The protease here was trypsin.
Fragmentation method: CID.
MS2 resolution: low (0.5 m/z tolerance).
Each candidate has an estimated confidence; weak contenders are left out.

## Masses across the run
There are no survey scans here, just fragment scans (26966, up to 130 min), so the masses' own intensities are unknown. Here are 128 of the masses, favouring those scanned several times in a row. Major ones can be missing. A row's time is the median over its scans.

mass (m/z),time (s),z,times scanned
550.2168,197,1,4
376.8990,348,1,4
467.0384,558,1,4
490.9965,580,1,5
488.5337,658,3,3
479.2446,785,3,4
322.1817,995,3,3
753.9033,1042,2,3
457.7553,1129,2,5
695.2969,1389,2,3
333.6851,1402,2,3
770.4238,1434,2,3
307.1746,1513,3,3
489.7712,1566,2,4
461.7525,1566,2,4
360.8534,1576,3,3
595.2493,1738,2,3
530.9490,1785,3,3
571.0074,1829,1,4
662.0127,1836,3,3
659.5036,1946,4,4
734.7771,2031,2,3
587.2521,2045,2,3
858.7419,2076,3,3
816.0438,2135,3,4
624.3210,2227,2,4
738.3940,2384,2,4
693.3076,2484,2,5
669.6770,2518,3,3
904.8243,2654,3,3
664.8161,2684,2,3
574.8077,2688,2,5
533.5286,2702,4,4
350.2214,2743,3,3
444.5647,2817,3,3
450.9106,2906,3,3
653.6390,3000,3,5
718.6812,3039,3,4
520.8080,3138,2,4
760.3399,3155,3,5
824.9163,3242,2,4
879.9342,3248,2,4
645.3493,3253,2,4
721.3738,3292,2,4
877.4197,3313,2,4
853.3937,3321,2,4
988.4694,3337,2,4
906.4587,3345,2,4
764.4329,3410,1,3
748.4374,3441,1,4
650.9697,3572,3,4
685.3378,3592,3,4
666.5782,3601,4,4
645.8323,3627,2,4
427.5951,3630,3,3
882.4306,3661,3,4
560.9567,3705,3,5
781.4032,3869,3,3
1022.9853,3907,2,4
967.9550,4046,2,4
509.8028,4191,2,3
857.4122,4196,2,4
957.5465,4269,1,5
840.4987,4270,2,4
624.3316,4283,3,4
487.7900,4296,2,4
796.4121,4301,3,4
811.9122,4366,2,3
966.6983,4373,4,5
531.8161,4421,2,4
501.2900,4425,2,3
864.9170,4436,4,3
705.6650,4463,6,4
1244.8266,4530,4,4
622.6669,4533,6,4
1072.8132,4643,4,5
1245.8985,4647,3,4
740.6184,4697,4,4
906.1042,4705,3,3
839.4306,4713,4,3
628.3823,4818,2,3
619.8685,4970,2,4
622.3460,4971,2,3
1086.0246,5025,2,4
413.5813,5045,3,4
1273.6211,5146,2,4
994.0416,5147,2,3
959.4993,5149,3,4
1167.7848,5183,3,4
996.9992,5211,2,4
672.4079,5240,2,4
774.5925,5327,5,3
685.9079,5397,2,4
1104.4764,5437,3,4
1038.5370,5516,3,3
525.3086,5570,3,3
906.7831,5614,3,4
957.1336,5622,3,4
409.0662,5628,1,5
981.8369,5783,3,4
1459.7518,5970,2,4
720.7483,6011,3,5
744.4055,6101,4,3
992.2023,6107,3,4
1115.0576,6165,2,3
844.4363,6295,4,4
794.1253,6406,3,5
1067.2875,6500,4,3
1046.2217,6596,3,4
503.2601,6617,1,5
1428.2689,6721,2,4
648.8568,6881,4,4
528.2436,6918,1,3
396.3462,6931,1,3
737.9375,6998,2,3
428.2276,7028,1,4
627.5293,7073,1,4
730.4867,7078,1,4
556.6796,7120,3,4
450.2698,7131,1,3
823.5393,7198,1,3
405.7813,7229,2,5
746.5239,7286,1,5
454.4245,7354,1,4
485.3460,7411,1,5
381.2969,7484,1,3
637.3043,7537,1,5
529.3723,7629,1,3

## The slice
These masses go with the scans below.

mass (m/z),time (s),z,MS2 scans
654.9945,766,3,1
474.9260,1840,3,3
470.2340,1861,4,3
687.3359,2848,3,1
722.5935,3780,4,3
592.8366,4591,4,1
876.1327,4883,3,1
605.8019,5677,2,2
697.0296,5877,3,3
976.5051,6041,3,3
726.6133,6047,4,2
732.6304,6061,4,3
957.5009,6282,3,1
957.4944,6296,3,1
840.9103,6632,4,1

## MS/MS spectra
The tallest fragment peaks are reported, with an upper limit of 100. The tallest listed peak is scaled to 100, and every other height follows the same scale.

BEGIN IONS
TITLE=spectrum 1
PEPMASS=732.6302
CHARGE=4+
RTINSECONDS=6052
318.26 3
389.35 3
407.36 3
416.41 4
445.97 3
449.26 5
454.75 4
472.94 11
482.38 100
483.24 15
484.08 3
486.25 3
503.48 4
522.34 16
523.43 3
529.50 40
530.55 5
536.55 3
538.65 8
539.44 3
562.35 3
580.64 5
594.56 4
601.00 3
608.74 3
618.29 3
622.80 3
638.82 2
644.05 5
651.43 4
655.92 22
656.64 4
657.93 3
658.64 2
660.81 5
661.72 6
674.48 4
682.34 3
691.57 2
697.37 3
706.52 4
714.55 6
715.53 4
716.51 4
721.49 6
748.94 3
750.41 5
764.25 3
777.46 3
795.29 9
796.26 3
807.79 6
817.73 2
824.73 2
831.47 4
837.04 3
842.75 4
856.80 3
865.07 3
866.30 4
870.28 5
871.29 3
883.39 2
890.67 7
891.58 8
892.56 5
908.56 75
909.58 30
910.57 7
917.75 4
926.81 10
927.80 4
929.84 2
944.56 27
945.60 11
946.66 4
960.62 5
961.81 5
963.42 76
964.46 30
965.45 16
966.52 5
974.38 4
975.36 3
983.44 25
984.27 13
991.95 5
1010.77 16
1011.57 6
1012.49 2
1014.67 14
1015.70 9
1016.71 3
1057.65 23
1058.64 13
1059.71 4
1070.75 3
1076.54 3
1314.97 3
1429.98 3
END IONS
Best hit: LIAGPAANSLPPIVDPDPLIPC(cam)DLMDGR
P(correct): 90%
Assigned peaks:
ion	m/z
y8(2+)	482.38
y8	963.42
b10	908.56
y8 isotope	964.46
b10 isotope	909.58
b20(2+)	983.44
y18(2+)	1010.77
b19(2+)	926.81
b9	795.29
b10-17	891.58
b10-17 isotope	892.56
y7	866.30
y9	1076.54
b9 isotope	796.26
b9-18	777.46

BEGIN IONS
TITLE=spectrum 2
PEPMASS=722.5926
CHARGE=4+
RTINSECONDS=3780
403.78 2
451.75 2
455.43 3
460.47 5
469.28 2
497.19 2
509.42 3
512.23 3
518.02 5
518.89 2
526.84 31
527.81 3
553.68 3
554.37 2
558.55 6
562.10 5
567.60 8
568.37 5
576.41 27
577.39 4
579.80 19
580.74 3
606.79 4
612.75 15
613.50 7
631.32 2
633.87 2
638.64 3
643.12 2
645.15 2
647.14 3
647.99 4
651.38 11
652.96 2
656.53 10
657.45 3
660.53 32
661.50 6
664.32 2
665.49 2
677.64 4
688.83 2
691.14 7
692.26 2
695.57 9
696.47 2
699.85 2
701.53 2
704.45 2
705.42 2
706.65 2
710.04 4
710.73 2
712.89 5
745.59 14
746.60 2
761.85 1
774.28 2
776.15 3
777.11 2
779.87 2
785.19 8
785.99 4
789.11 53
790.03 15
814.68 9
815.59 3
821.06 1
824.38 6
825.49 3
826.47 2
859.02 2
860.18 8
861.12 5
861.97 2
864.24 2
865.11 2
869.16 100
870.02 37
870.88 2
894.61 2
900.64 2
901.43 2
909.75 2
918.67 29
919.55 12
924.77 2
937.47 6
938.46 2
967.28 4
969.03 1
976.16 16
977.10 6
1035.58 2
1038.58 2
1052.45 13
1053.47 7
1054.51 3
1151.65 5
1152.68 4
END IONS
Best hit: unassigned

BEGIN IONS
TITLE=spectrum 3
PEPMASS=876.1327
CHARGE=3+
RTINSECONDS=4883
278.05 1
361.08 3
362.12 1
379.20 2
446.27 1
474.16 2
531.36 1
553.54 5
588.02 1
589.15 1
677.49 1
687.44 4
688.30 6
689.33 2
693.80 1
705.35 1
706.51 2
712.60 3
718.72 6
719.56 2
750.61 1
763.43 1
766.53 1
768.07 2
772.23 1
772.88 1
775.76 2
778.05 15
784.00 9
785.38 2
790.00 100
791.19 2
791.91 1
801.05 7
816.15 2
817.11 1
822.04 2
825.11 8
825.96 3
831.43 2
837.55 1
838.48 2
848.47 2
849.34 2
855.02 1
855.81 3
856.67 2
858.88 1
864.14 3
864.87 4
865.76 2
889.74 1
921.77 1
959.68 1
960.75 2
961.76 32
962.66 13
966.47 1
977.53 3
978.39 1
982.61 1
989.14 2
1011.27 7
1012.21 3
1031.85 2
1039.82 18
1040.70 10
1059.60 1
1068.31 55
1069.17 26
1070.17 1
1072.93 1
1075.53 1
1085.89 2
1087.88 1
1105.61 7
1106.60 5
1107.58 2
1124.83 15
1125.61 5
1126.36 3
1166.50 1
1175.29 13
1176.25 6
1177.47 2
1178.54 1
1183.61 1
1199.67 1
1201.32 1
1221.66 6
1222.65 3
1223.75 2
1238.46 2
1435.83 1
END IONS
Best hit: YNTLGGVC(cam)LNVGC(cam)IPSK(ac)ALLHVAK
P(correct): 99%
Assigned peaks:
ion	m/z
y20(2+)	1068.31
y17(2+)	961.76
y19(2+)	1039.82
y21(2+)	1124.83
y22-18(3+)	778.05
y22(2+)	1175.29
y22(3+)	784.00
y15(2+)	825.11
y10	1105.61
b15-18(2+)	801.05
y18(2+)	1011.27
y13(2+)	718.72
b7-17	688.30
y10 isotope	1106.60
y10(2+)	553.54
b3-18	361.08
y20(3+)	712.60
b4-18	474.16
b3	379.20
y14(2+)	768.07
b7-17 isotope	689.33

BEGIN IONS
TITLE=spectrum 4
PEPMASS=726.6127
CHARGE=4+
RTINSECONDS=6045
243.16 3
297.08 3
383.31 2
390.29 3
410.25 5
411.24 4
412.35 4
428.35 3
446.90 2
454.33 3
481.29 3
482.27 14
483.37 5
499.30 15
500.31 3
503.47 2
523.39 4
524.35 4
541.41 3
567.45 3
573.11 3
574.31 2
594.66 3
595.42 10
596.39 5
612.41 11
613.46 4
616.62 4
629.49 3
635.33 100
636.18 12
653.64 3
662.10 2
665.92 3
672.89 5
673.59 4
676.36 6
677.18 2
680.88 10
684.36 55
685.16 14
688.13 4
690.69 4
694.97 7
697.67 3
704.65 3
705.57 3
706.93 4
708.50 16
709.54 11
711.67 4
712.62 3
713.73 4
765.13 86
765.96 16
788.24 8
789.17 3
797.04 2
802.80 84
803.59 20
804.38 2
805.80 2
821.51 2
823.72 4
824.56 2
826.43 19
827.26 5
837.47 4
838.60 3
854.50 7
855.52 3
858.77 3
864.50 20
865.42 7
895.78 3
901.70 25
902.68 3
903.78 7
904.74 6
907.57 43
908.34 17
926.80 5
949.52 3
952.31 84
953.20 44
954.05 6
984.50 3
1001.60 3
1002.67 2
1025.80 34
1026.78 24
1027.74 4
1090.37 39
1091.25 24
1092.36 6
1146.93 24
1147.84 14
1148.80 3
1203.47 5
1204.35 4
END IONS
Best hit: ALENALLEFPGCAMVISHDRWFLDR
P(correct): 99%
Assigned peaks:
ion	m/z
y16(3+)	635.33
y19(3+)	765.13
y20(3+)	802.80
y16(2+)	952.31
y17(3+)	684.36
y23(3+)	907.57
y18(2+)	1090.37
y17(2+)	1025.80
y19(2+)	1146.93
y22(3+)	864.50
a8 or y21(3+)	826.43
b7-17	708.50
b5	499.30
b5-17	482.27
b6	612.41
b6-17	595.42
y12(2+)	788.24
b8	854.50
b4-18	410.25
b6-17 isotope	596.39
b5-17 isotope	483.37
b6 isotope	613.46
b5 isotope	500.31
b9	1001.60
b8 isotope	855.52
b4	428.35
b5-18	481.29
b9 isotope	1002.67

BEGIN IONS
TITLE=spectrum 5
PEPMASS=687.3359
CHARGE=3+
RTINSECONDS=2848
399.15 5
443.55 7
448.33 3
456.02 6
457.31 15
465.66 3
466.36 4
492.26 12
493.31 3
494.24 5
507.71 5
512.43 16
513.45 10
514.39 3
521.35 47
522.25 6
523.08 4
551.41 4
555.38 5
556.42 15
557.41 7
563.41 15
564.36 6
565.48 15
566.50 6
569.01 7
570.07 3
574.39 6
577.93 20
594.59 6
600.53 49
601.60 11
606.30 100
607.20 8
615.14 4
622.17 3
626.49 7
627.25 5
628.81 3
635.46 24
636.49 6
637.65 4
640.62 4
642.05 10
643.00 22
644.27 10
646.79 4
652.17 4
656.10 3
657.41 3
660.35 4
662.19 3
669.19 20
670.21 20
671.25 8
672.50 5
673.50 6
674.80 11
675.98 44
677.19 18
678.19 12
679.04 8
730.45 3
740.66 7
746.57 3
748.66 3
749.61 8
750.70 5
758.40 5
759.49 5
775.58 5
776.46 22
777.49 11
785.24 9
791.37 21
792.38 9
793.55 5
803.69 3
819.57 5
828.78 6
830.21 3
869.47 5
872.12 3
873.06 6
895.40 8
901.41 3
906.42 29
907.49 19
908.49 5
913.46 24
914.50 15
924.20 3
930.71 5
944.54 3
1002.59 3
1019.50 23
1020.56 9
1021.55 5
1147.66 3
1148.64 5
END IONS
Best hit: EDLRYVHQLDNNASVMR
P(correct): 99%
Assigned peaks:
ion	m/z
y15(3+)	606.30
b8(2+)	521.35
y8	906.42
b10(2+)	635.46
b7	913.46
y9	1019.50
y11(2+)	643.00
y7	791.37
b9(2+)	577.93
y8 isotope	907.49
b8-18(2+)	512.43
b7 isotope	914.50
y5	563.41
b7(2+)	457.31
y4	492.26
y7 isotope	792.38
b13(2+)	785.24
y9 isotope	1020.56
b7-18	895.40
y5 isotope	564.36
b6-18	758.40
y4 isotope	493.31

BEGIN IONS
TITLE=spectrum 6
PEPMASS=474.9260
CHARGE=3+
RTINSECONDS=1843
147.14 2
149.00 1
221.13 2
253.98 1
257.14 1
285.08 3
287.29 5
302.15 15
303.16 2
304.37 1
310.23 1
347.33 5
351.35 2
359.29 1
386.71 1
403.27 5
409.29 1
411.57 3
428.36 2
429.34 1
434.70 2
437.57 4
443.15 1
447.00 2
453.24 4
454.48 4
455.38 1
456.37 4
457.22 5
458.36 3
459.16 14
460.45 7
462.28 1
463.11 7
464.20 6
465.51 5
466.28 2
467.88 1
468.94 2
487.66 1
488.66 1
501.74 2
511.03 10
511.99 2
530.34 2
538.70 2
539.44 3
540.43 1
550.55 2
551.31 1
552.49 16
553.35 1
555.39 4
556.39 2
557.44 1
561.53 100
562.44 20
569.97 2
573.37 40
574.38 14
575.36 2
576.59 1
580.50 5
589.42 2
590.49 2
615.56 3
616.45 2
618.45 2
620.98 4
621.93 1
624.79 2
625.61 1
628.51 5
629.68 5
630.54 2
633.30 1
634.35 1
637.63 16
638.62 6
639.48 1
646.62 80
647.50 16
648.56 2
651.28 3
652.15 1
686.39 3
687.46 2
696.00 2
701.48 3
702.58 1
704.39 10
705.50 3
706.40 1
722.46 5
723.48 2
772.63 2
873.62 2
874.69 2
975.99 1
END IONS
Best hit: MK(ac)TFTAKPETVK
P(correct): 95%
Assigned peaks:
ion	m/z
y10(2+)	561.53
y11(2+)	646.62
y5	573.37
y11-18(2+)	637.63
y10-18(2+)	552.49
b2	302.15
y5 isotope	574.38
y9(2+)	511.03
b6-18	704.39
b3	403.27
b6	722.46
y3	347.33
y5-18	555.39
b6-18 isotope	705.50
y6	701.48
b5	651.28
y6(2+)	351.35
b10(2+)	589.42
y1	147.14
y5-18 isotope	556.39
b6 isotope	723.48
y6 isotope	702.58
b5 isotope	652.15

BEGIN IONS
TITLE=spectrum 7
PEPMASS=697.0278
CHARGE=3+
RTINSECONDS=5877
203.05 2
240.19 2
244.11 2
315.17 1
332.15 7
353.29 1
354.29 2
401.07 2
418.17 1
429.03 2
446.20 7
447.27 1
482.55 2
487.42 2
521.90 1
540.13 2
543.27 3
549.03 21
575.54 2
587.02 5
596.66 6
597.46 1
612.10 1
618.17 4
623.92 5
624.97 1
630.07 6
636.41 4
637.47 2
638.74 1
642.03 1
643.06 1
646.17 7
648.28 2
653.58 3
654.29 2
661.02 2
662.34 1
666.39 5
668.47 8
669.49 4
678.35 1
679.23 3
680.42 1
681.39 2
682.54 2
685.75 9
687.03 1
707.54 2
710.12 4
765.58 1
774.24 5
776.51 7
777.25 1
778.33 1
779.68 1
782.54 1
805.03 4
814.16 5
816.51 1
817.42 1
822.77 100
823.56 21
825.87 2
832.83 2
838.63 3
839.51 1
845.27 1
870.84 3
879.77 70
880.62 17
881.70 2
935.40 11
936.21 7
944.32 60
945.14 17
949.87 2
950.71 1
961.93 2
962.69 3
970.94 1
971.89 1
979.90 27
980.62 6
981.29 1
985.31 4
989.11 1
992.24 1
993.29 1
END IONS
Best hit: MAENPQQVLDFLTDLAKR
P(correct): 99%
Assigned peaks:
ion	m/z
y14(2+)	822.77
y15(2+)	879.77
y16(2+)	944.32
y17(2+)	979.90
y14(3+)	549.03
y16-18(2+) or y16-17(2+)	935.40
y11(2+)	646.17
b3	332.15
b4	446.20
y12(2+)	710.12
b5	543.27
b6-17	654.29
b4 isotope	447.27

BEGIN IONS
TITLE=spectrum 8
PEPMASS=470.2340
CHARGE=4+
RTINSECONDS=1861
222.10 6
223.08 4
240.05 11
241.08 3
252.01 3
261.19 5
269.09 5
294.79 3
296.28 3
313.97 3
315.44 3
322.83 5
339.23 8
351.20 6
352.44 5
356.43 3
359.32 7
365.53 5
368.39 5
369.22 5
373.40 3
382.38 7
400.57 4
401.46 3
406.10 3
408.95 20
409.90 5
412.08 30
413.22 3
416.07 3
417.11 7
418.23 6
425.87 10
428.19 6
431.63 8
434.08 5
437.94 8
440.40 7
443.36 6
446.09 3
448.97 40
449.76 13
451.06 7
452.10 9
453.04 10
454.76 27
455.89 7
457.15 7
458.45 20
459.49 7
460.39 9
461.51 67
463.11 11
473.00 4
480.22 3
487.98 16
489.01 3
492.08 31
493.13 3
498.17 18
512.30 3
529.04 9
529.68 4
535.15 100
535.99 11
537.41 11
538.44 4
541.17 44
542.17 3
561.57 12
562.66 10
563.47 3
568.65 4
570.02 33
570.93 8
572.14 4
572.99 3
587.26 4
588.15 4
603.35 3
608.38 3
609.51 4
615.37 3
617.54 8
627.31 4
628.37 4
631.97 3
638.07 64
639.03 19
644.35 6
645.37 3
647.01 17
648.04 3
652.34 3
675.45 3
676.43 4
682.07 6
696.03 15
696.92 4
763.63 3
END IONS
Best hit: no reliable match

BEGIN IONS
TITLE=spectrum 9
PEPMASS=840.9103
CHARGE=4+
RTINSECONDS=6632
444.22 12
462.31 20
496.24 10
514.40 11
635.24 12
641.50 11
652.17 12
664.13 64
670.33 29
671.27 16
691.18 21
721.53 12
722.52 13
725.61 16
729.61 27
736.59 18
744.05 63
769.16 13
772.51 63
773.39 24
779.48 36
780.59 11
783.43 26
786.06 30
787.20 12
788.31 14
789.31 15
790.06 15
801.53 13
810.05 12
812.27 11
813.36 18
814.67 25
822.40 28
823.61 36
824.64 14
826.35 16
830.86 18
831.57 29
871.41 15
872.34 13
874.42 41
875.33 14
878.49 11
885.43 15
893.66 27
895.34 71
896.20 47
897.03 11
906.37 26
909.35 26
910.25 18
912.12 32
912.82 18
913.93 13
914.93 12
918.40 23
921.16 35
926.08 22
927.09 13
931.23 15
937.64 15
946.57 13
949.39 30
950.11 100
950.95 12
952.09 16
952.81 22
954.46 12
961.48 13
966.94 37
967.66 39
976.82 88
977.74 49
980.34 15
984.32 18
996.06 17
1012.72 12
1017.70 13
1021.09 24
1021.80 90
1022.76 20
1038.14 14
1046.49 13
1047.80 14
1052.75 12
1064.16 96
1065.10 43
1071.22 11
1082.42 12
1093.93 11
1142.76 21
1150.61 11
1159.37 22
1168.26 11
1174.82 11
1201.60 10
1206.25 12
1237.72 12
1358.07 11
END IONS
Best hit: AVETLILDEADRMLDMGFAQDIEHIAGETR as its M+1 isotope
P(correct): 99%
Assigned peaks:
ion	m/z
y28(3+)	1064.16
y16(2+)	895.34
b12(2+)	664.13
y13(2+)	744.05
y14(2+)	772.51
y23(3+)	874.42
b26(3+)	966.94
y24(3+) or y8	912.12
b14(2+)	786.06
b13(2+)	729.61
y7	783.43
y4	462.31
y17(2+)	952.09
b17(2+)	937.64
y18(2+)	1017.70
b19(2+)	1046.49
b5	514.40
b21(2+)	1168.26
b5-18	496.24

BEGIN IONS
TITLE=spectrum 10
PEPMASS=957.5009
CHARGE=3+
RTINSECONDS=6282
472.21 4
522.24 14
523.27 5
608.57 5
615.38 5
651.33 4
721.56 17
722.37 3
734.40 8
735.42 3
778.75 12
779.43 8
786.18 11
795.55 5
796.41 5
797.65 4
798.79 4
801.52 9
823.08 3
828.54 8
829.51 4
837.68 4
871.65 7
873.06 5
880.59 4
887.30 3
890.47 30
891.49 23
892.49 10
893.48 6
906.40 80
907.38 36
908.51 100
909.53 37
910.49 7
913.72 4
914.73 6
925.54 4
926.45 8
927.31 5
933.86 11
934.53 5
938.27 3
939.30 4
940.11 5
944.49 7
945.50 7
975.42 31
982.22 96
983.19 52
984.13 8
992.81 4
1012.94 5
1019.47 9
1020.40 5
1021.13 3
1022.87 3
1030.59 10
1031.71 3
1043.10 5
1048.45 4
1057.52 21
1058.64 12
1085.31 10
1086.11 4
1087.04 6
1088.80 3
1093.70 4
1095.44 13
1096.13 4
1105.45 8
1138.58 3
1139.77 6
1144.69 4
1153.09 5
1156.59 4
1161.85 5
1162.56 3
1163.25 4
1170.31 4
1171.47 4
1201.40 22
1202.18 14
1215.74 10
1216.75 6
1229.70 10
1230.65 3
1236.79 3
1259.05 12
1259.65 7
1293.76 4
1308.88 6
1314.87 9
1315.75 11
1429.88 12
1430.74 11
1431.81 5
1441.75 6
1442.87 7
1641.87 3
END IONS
Compared with scan 1, the neutral mass is about 57.01 Da lighter. Recurring here: that scan's b9, b10 and b19(2+). Shifted by that mass, divided by the ion's charge: that scan's y8 to 906.40, y9 to 1019.47, y18(2+) to 982.22.
Best hit: LIAGPAANSLPPIVDPDPLIPCDLMDGR
P(correct): 90%
Assigned peaks:
ion	m/z
b10	908.51
y18(2+)	982.22
y8	906.40
b10 isotope	909.53
y8 isotope	907.38
b10-18	890.47
y23-18(2+)	1201.40
y13(2+)	721.56
y14(2+)	778.75
b15	1429.88
y24(2+)	1259.05
y17(2+)	933.86
b15 isotope	1430.74
y11	1229.70
b13	1215.74
y9	1019.47
b14	1314.87
b19(2+)	926.45
y15(2+)	828.54
b13 isotope	1216.75
y13	1441.75
b9	795.55
y9 isotope	1020.40
b17	1641.87
y11 isotope	1230.65

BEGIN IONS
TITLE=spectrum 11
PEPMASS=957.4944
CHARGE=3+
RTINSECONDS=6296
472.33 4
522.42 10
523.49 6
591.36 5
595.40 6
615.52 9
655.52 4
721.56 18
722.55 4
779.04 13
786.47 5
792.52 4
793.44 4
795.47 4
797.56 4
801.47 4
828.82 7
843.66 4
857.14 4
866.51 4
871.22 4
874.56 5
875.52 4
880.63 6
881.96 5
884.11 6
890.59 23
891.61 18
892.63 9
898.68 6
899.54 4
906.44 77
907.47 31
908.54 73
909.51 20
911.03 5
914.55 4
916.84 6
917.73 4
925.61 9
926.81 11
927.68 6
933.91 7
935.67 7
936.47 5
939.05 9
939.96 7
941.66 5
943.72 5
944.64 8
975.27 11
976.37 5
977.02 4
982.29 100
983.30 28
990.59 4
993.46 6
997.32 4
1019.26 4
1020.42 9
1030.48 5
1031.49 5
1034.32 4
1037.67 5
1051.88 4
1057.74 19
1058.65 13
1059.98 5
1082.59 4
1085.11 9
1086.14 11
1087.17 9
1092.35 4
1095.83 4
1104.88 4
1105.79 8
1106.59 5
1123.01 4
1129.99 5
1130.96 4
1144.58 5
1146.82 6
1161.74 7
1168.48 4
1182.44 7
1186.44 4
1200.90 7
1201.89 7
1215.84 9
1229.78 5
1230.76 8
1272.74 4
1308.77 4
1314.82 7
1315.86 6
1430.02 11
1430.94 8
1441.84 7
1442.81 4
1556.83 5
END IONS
Same precursor as scan 10 and at about the same time. The peaks in common include scan 10's b15, b19(2+), y8, y11, y13, y13(2+), y14(2+) and y18(2+).
Best hit: LIAGPAANSLPPIVDPDPLIPCDLMDGR
P(correct): 90%
Assigned peaks:
ion	m/z
y18(2+)	982.29
y8	906.44
b10	908.54
y8 isotope	907.47
b10-18	890.59
b10 isotope	909.51
y13(2+)	721.56
y14(2+)	779.04
b19(2+)	926.81
b15	1430.02
y11(2+)	615.52
b13	1215.84
b15 isotope	1430.94
y13	1441.84
b14	1314.82
b14 isotope	1315.86
y14	1556.83
y5	591.36
y11	1229.78
b9	795.47
y13 isotope	1442.81

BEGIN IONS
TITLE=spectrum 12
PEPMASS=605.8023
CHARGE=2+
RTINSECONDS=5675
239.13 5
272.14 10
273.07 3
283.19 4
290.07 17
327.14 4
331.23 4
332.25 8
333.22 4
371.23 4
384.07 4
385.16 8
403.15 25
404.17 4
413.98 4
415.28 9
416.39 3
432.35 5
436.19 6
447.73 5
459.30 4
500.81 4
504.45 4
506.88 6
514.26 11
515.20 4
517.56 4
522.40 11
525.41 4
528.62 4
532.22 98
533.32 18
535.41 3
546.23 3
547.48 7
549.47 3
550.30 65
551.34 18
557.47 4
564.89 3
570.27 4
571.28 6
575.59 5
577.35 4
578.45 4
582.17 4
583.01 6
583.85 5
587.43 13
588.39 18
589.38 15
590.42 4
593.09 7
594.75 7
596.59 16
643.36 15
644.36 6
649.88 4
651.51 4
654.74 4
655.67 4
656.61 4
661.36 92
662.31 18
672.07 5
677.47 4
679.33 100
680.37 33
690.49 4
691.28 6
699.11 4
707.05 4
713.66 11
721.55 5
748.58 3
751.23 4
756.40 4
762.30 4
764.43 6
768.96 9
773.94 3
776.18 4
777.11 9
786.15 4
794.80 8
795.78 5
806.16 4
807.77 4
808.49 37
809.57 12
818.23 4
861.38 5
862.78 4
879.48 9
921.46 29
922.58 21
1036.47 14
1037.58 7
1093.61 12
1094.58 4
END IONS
Best hit: ALFAFEEIDGV
P(correct): 99%
Assigned peaks:
ion	m/z
b6	679.33
y5	532.22
y6	661.36
b5	550.30
y7	808.49
b6 isotope	680.37
b8	921.46
y4 or b4	403.15
b8 isotope	922.58
y5 isotope	533.32
y6 isotope	662.31
b5 isotope	551.34
y3	290.07
p-18(2+)	596.59
y6-18	643.36
b9	1036.47
b10	1093.61
y7 isotope	809.57
y5-18	514.26
y3-18	272.14
y8	879.48
b4-18 or y4-18	385.16
b3	332.25
b9 isotope	1037.58
y6-18 isotope	644.36
y8-18	861.38
y5-18 isotope	515.20
b10 isotope	1094.58

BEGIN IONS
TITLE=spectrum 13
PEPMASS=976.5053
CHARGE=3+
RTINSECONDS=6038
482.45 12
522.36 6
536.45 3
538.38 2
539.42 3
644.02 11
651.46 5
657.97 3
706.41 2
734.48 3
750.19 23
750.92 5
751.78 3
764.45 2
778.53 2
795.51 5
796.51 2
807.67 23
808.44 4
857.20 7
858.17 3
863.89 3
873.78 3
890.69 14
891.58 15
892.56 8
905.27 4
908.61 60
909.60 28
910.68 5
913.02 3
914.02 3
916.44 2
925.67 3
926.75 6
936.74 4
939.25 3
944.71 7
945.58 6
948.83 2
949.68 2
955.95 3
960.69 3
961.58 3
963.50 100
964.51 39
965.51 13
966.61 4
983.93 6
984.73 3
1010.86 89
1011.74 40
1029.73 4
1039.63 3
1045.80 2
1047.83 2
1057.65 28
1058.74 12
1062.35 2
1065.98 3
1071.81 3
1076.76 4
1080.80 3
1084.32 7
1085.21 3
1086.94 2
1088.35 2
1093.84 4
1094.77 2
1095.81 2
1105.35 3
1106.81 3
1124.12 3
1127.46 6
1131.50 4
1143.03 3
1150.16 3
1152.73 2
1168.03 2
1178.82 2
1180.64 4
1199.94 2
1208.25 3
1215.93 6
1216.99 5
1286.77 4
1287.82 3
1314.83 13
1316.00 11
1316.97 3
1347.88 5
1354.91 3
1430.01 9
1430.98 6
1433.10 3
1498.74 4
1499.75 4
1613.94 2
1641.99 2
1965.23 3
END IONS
Same neutral mass as scan 1, in a different charge state and at about the same time. Shared peaks include scan 1's b9, b10, y8, y8(2+) and y18(2+).
Best hit: LIAGPAANSLPPIVDPDPLIPC(cam)DLMDGR
P(correct): 90%
Assigned peaks:
ion	m/z
y8	963.50
y18(2+)	1010.86
b10	908.61
y8 isotope	964.51
b10 isotope	909.60
y14(2+)	807.67
y13(2+)	750.19
b10-17	891.58
b10-18	890.69
b14	1314.83
y8(2+)	482.45
y11(2+)	644.02
b15	1430.01
b10-17 isotope	892.56
b13	1215.93
b15 isotope	1430.98
b13 isotope	1216.99
b9	795.51
y13 isotope	1499.75
y11	1286.77
y13	1498.74
b20	1965.23
y11 isotope	1287.82
b14(2+)	657.97
y6	706.41
b17	1641.99
b9 isotope	796.51
b9-17	778.53

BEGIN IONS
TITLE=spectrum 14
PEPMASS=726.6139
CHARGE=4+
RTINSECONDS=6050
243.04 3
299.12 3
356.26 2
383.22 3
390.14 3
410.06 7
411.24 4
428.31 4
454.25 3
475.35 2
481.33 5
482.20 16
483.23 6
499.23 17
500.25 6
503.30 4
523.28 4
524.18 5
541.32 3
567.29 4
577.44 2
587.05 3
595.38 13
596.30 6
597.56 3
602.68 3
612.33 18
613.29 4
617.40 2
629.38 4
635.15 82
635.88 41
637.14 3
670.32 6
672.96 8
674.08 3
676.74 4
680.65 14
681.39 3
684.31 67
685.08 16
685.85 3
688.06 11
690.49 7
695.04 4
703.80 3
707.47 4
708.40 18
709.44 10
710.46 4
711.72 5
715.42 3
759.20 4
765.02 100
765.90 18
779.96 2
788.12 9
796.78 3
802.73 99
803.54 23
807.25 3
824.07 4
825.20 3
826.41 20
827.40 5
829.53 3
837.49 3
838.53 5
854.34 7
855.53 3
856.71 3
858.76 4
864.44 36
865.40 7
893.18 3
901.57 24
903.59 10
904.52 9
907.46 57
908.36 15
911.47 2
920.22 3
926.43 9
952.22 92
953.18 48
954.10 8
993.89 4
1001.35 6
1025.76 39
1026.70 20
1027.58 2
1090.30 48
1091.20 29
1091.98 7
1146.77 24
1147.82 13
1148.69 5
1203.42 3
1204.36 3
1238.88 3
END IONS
Same precursor as scan 4 and at about the same time. Shared peaks include that scan's y17(2+), y17(3+), y18(2+), y19(2+), y19(3+), y20(3+), y22(3+) and y23(3+).
Best hit: ALENALLEFPGCAMVISHDRWFLDR
P(correct): 99%
Assigned peaks:
ion	m/z
y19(3+)	765.02
y20(3+)	802.73
y16(2+)	952.22
y16(3+)	635.15
y17(3+)	684.31
y23(3+)	907.46
y18(2+)	1090.30
y17(2+)	1025.76
y22(3+)	864.44
y19(2+)	1146.77
y21(3+) or a8	826.41
b7-17	708.40
b6	612.33
b5	499.23
b5-17	482.20
b6-17	595.38
y15(2+)	903.59
b7-17 isotope	709.44
y12(2+)	788.12
y10(2+)	672.96
b8	854.34
b5 isotope	500.25
b6-17 isotope	596.30
b5-17 isotope	483.23
b6 isotope	613.29
b4	428.31
b8 isotope	855.53

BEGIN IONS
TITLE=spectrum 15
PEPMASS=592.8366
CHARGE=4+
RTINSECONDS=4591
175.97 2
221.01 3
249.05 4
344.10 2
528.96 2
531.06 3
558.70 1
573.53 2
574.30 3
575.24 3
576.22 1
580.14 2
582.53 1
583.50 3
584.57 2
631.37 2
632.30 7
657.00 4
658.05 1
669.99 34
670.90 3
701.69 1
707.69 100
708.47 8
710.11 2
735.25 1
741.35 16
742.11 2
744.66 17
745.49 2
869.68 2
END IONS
Best hit: FTILRPQSLFGPHDKVFIPR
P(correct): 90%
Assigned peaks:
ion	m/z
y18(3+)	707.69
y17(3+)	669.99
y19(3+) or y6-18	741.35
y16(3+)	632.30
y11(2+)	657.00
b2	249.05
y10(2+)	583.50
a2	221.01
b3-18	344.10

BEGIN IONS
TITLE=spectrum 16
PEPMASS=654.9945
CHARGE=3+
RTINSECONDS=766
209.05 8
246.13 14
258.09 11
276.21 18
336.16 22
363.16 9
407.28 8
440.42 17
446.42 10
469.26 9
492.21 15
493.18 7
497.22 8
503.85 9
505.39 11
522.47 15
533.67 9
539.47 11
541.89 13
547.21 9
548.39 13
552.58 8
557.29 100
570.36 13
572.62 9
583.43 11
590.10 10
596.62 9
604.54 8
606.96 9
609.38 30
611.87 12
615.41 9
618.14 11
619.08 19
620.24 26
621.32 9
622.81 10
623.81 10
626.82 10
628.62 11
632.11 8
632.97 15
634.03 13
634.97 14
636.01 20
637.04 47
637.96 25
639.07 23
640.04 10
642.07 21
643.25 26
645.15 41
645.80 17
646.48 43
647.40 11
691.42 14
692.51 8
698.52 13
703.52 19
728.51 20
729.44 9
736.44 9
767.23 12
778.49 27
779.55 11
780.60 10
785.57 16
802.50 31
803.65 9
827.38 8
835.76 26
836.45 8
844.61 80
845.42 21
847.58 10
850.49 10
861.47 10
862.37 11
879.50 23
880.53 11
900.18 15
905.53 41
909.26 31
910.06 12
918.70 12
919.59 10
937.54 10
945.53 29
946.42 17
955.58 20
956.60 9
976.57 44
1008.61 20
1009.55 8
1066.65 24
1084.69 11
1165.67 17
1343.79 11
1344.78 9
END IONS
Best hit: LREGNSAGK(ac)ETSAKSEEK
P(correct): 99%
Assigned peaks:
ion	m/z
b16(2+)	844.61
b12(2+)	637.04
b17(2+)	909.26
y7	778.49
y8	879.50
b9	955.58
b7	728.51
y9	1008.61
y2	276.21
y8(2+)	440.42
y4	492.21
y6	691.42
b5	570.36
b13	1343.79
y7 isotope	779.55
y8 isotope	880.53
b10	1084.69
y16(2+)	847.58
y10(2+)	590.10
b9-18	937.54
y8-18	861.47
b9 isotope	956.60
b14(2+)	736.44
b7 isotope	729.44
b13 isotope	1344.78
y9 isotope	1009.55
y6 isotope	692.51
y14-18(3+)	497.22

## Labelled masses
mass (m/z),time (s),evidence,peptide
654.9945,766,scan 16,LREGNSAGK(ac)ETSAKSEEK
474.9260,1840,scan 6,MK(ac)TFTAKPETVK
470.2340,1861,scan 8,unlabelled
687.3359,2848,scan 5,EDLRYVHQLDNNASVMR
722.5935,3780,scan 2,unlabelled
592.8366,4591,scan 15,FTILRPQSLFGPHDKVFIPR
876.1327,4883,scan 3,YNTLGGVC(cam)LNVGC(cam)IPSK(ac)ALLHVAK
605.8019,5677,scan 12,ALFAFEEIDGV
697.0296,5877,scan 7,MAENPQQVLDFLTDLAKR
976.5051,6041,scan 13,LIAGPAANSLPPIVDPDPLIPC(cam)DLMDGR
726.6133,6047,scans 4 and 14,ALENALLEFPGCAMVISHDRWFLDR
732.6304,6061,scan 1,LIAGPAANSLPPIVDPDPLIPC(cam)DLMDGR
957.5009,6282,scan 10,LIAGPAANSLPPIVDPDPLIPCDLMDGR
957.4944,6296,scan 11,LIAGPAANSLPPIVDPDPLIPCDLMDGR
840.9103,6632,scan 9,AVETLILDEADRMLDMGFAQDIEHIAGETR as its M+1 isotope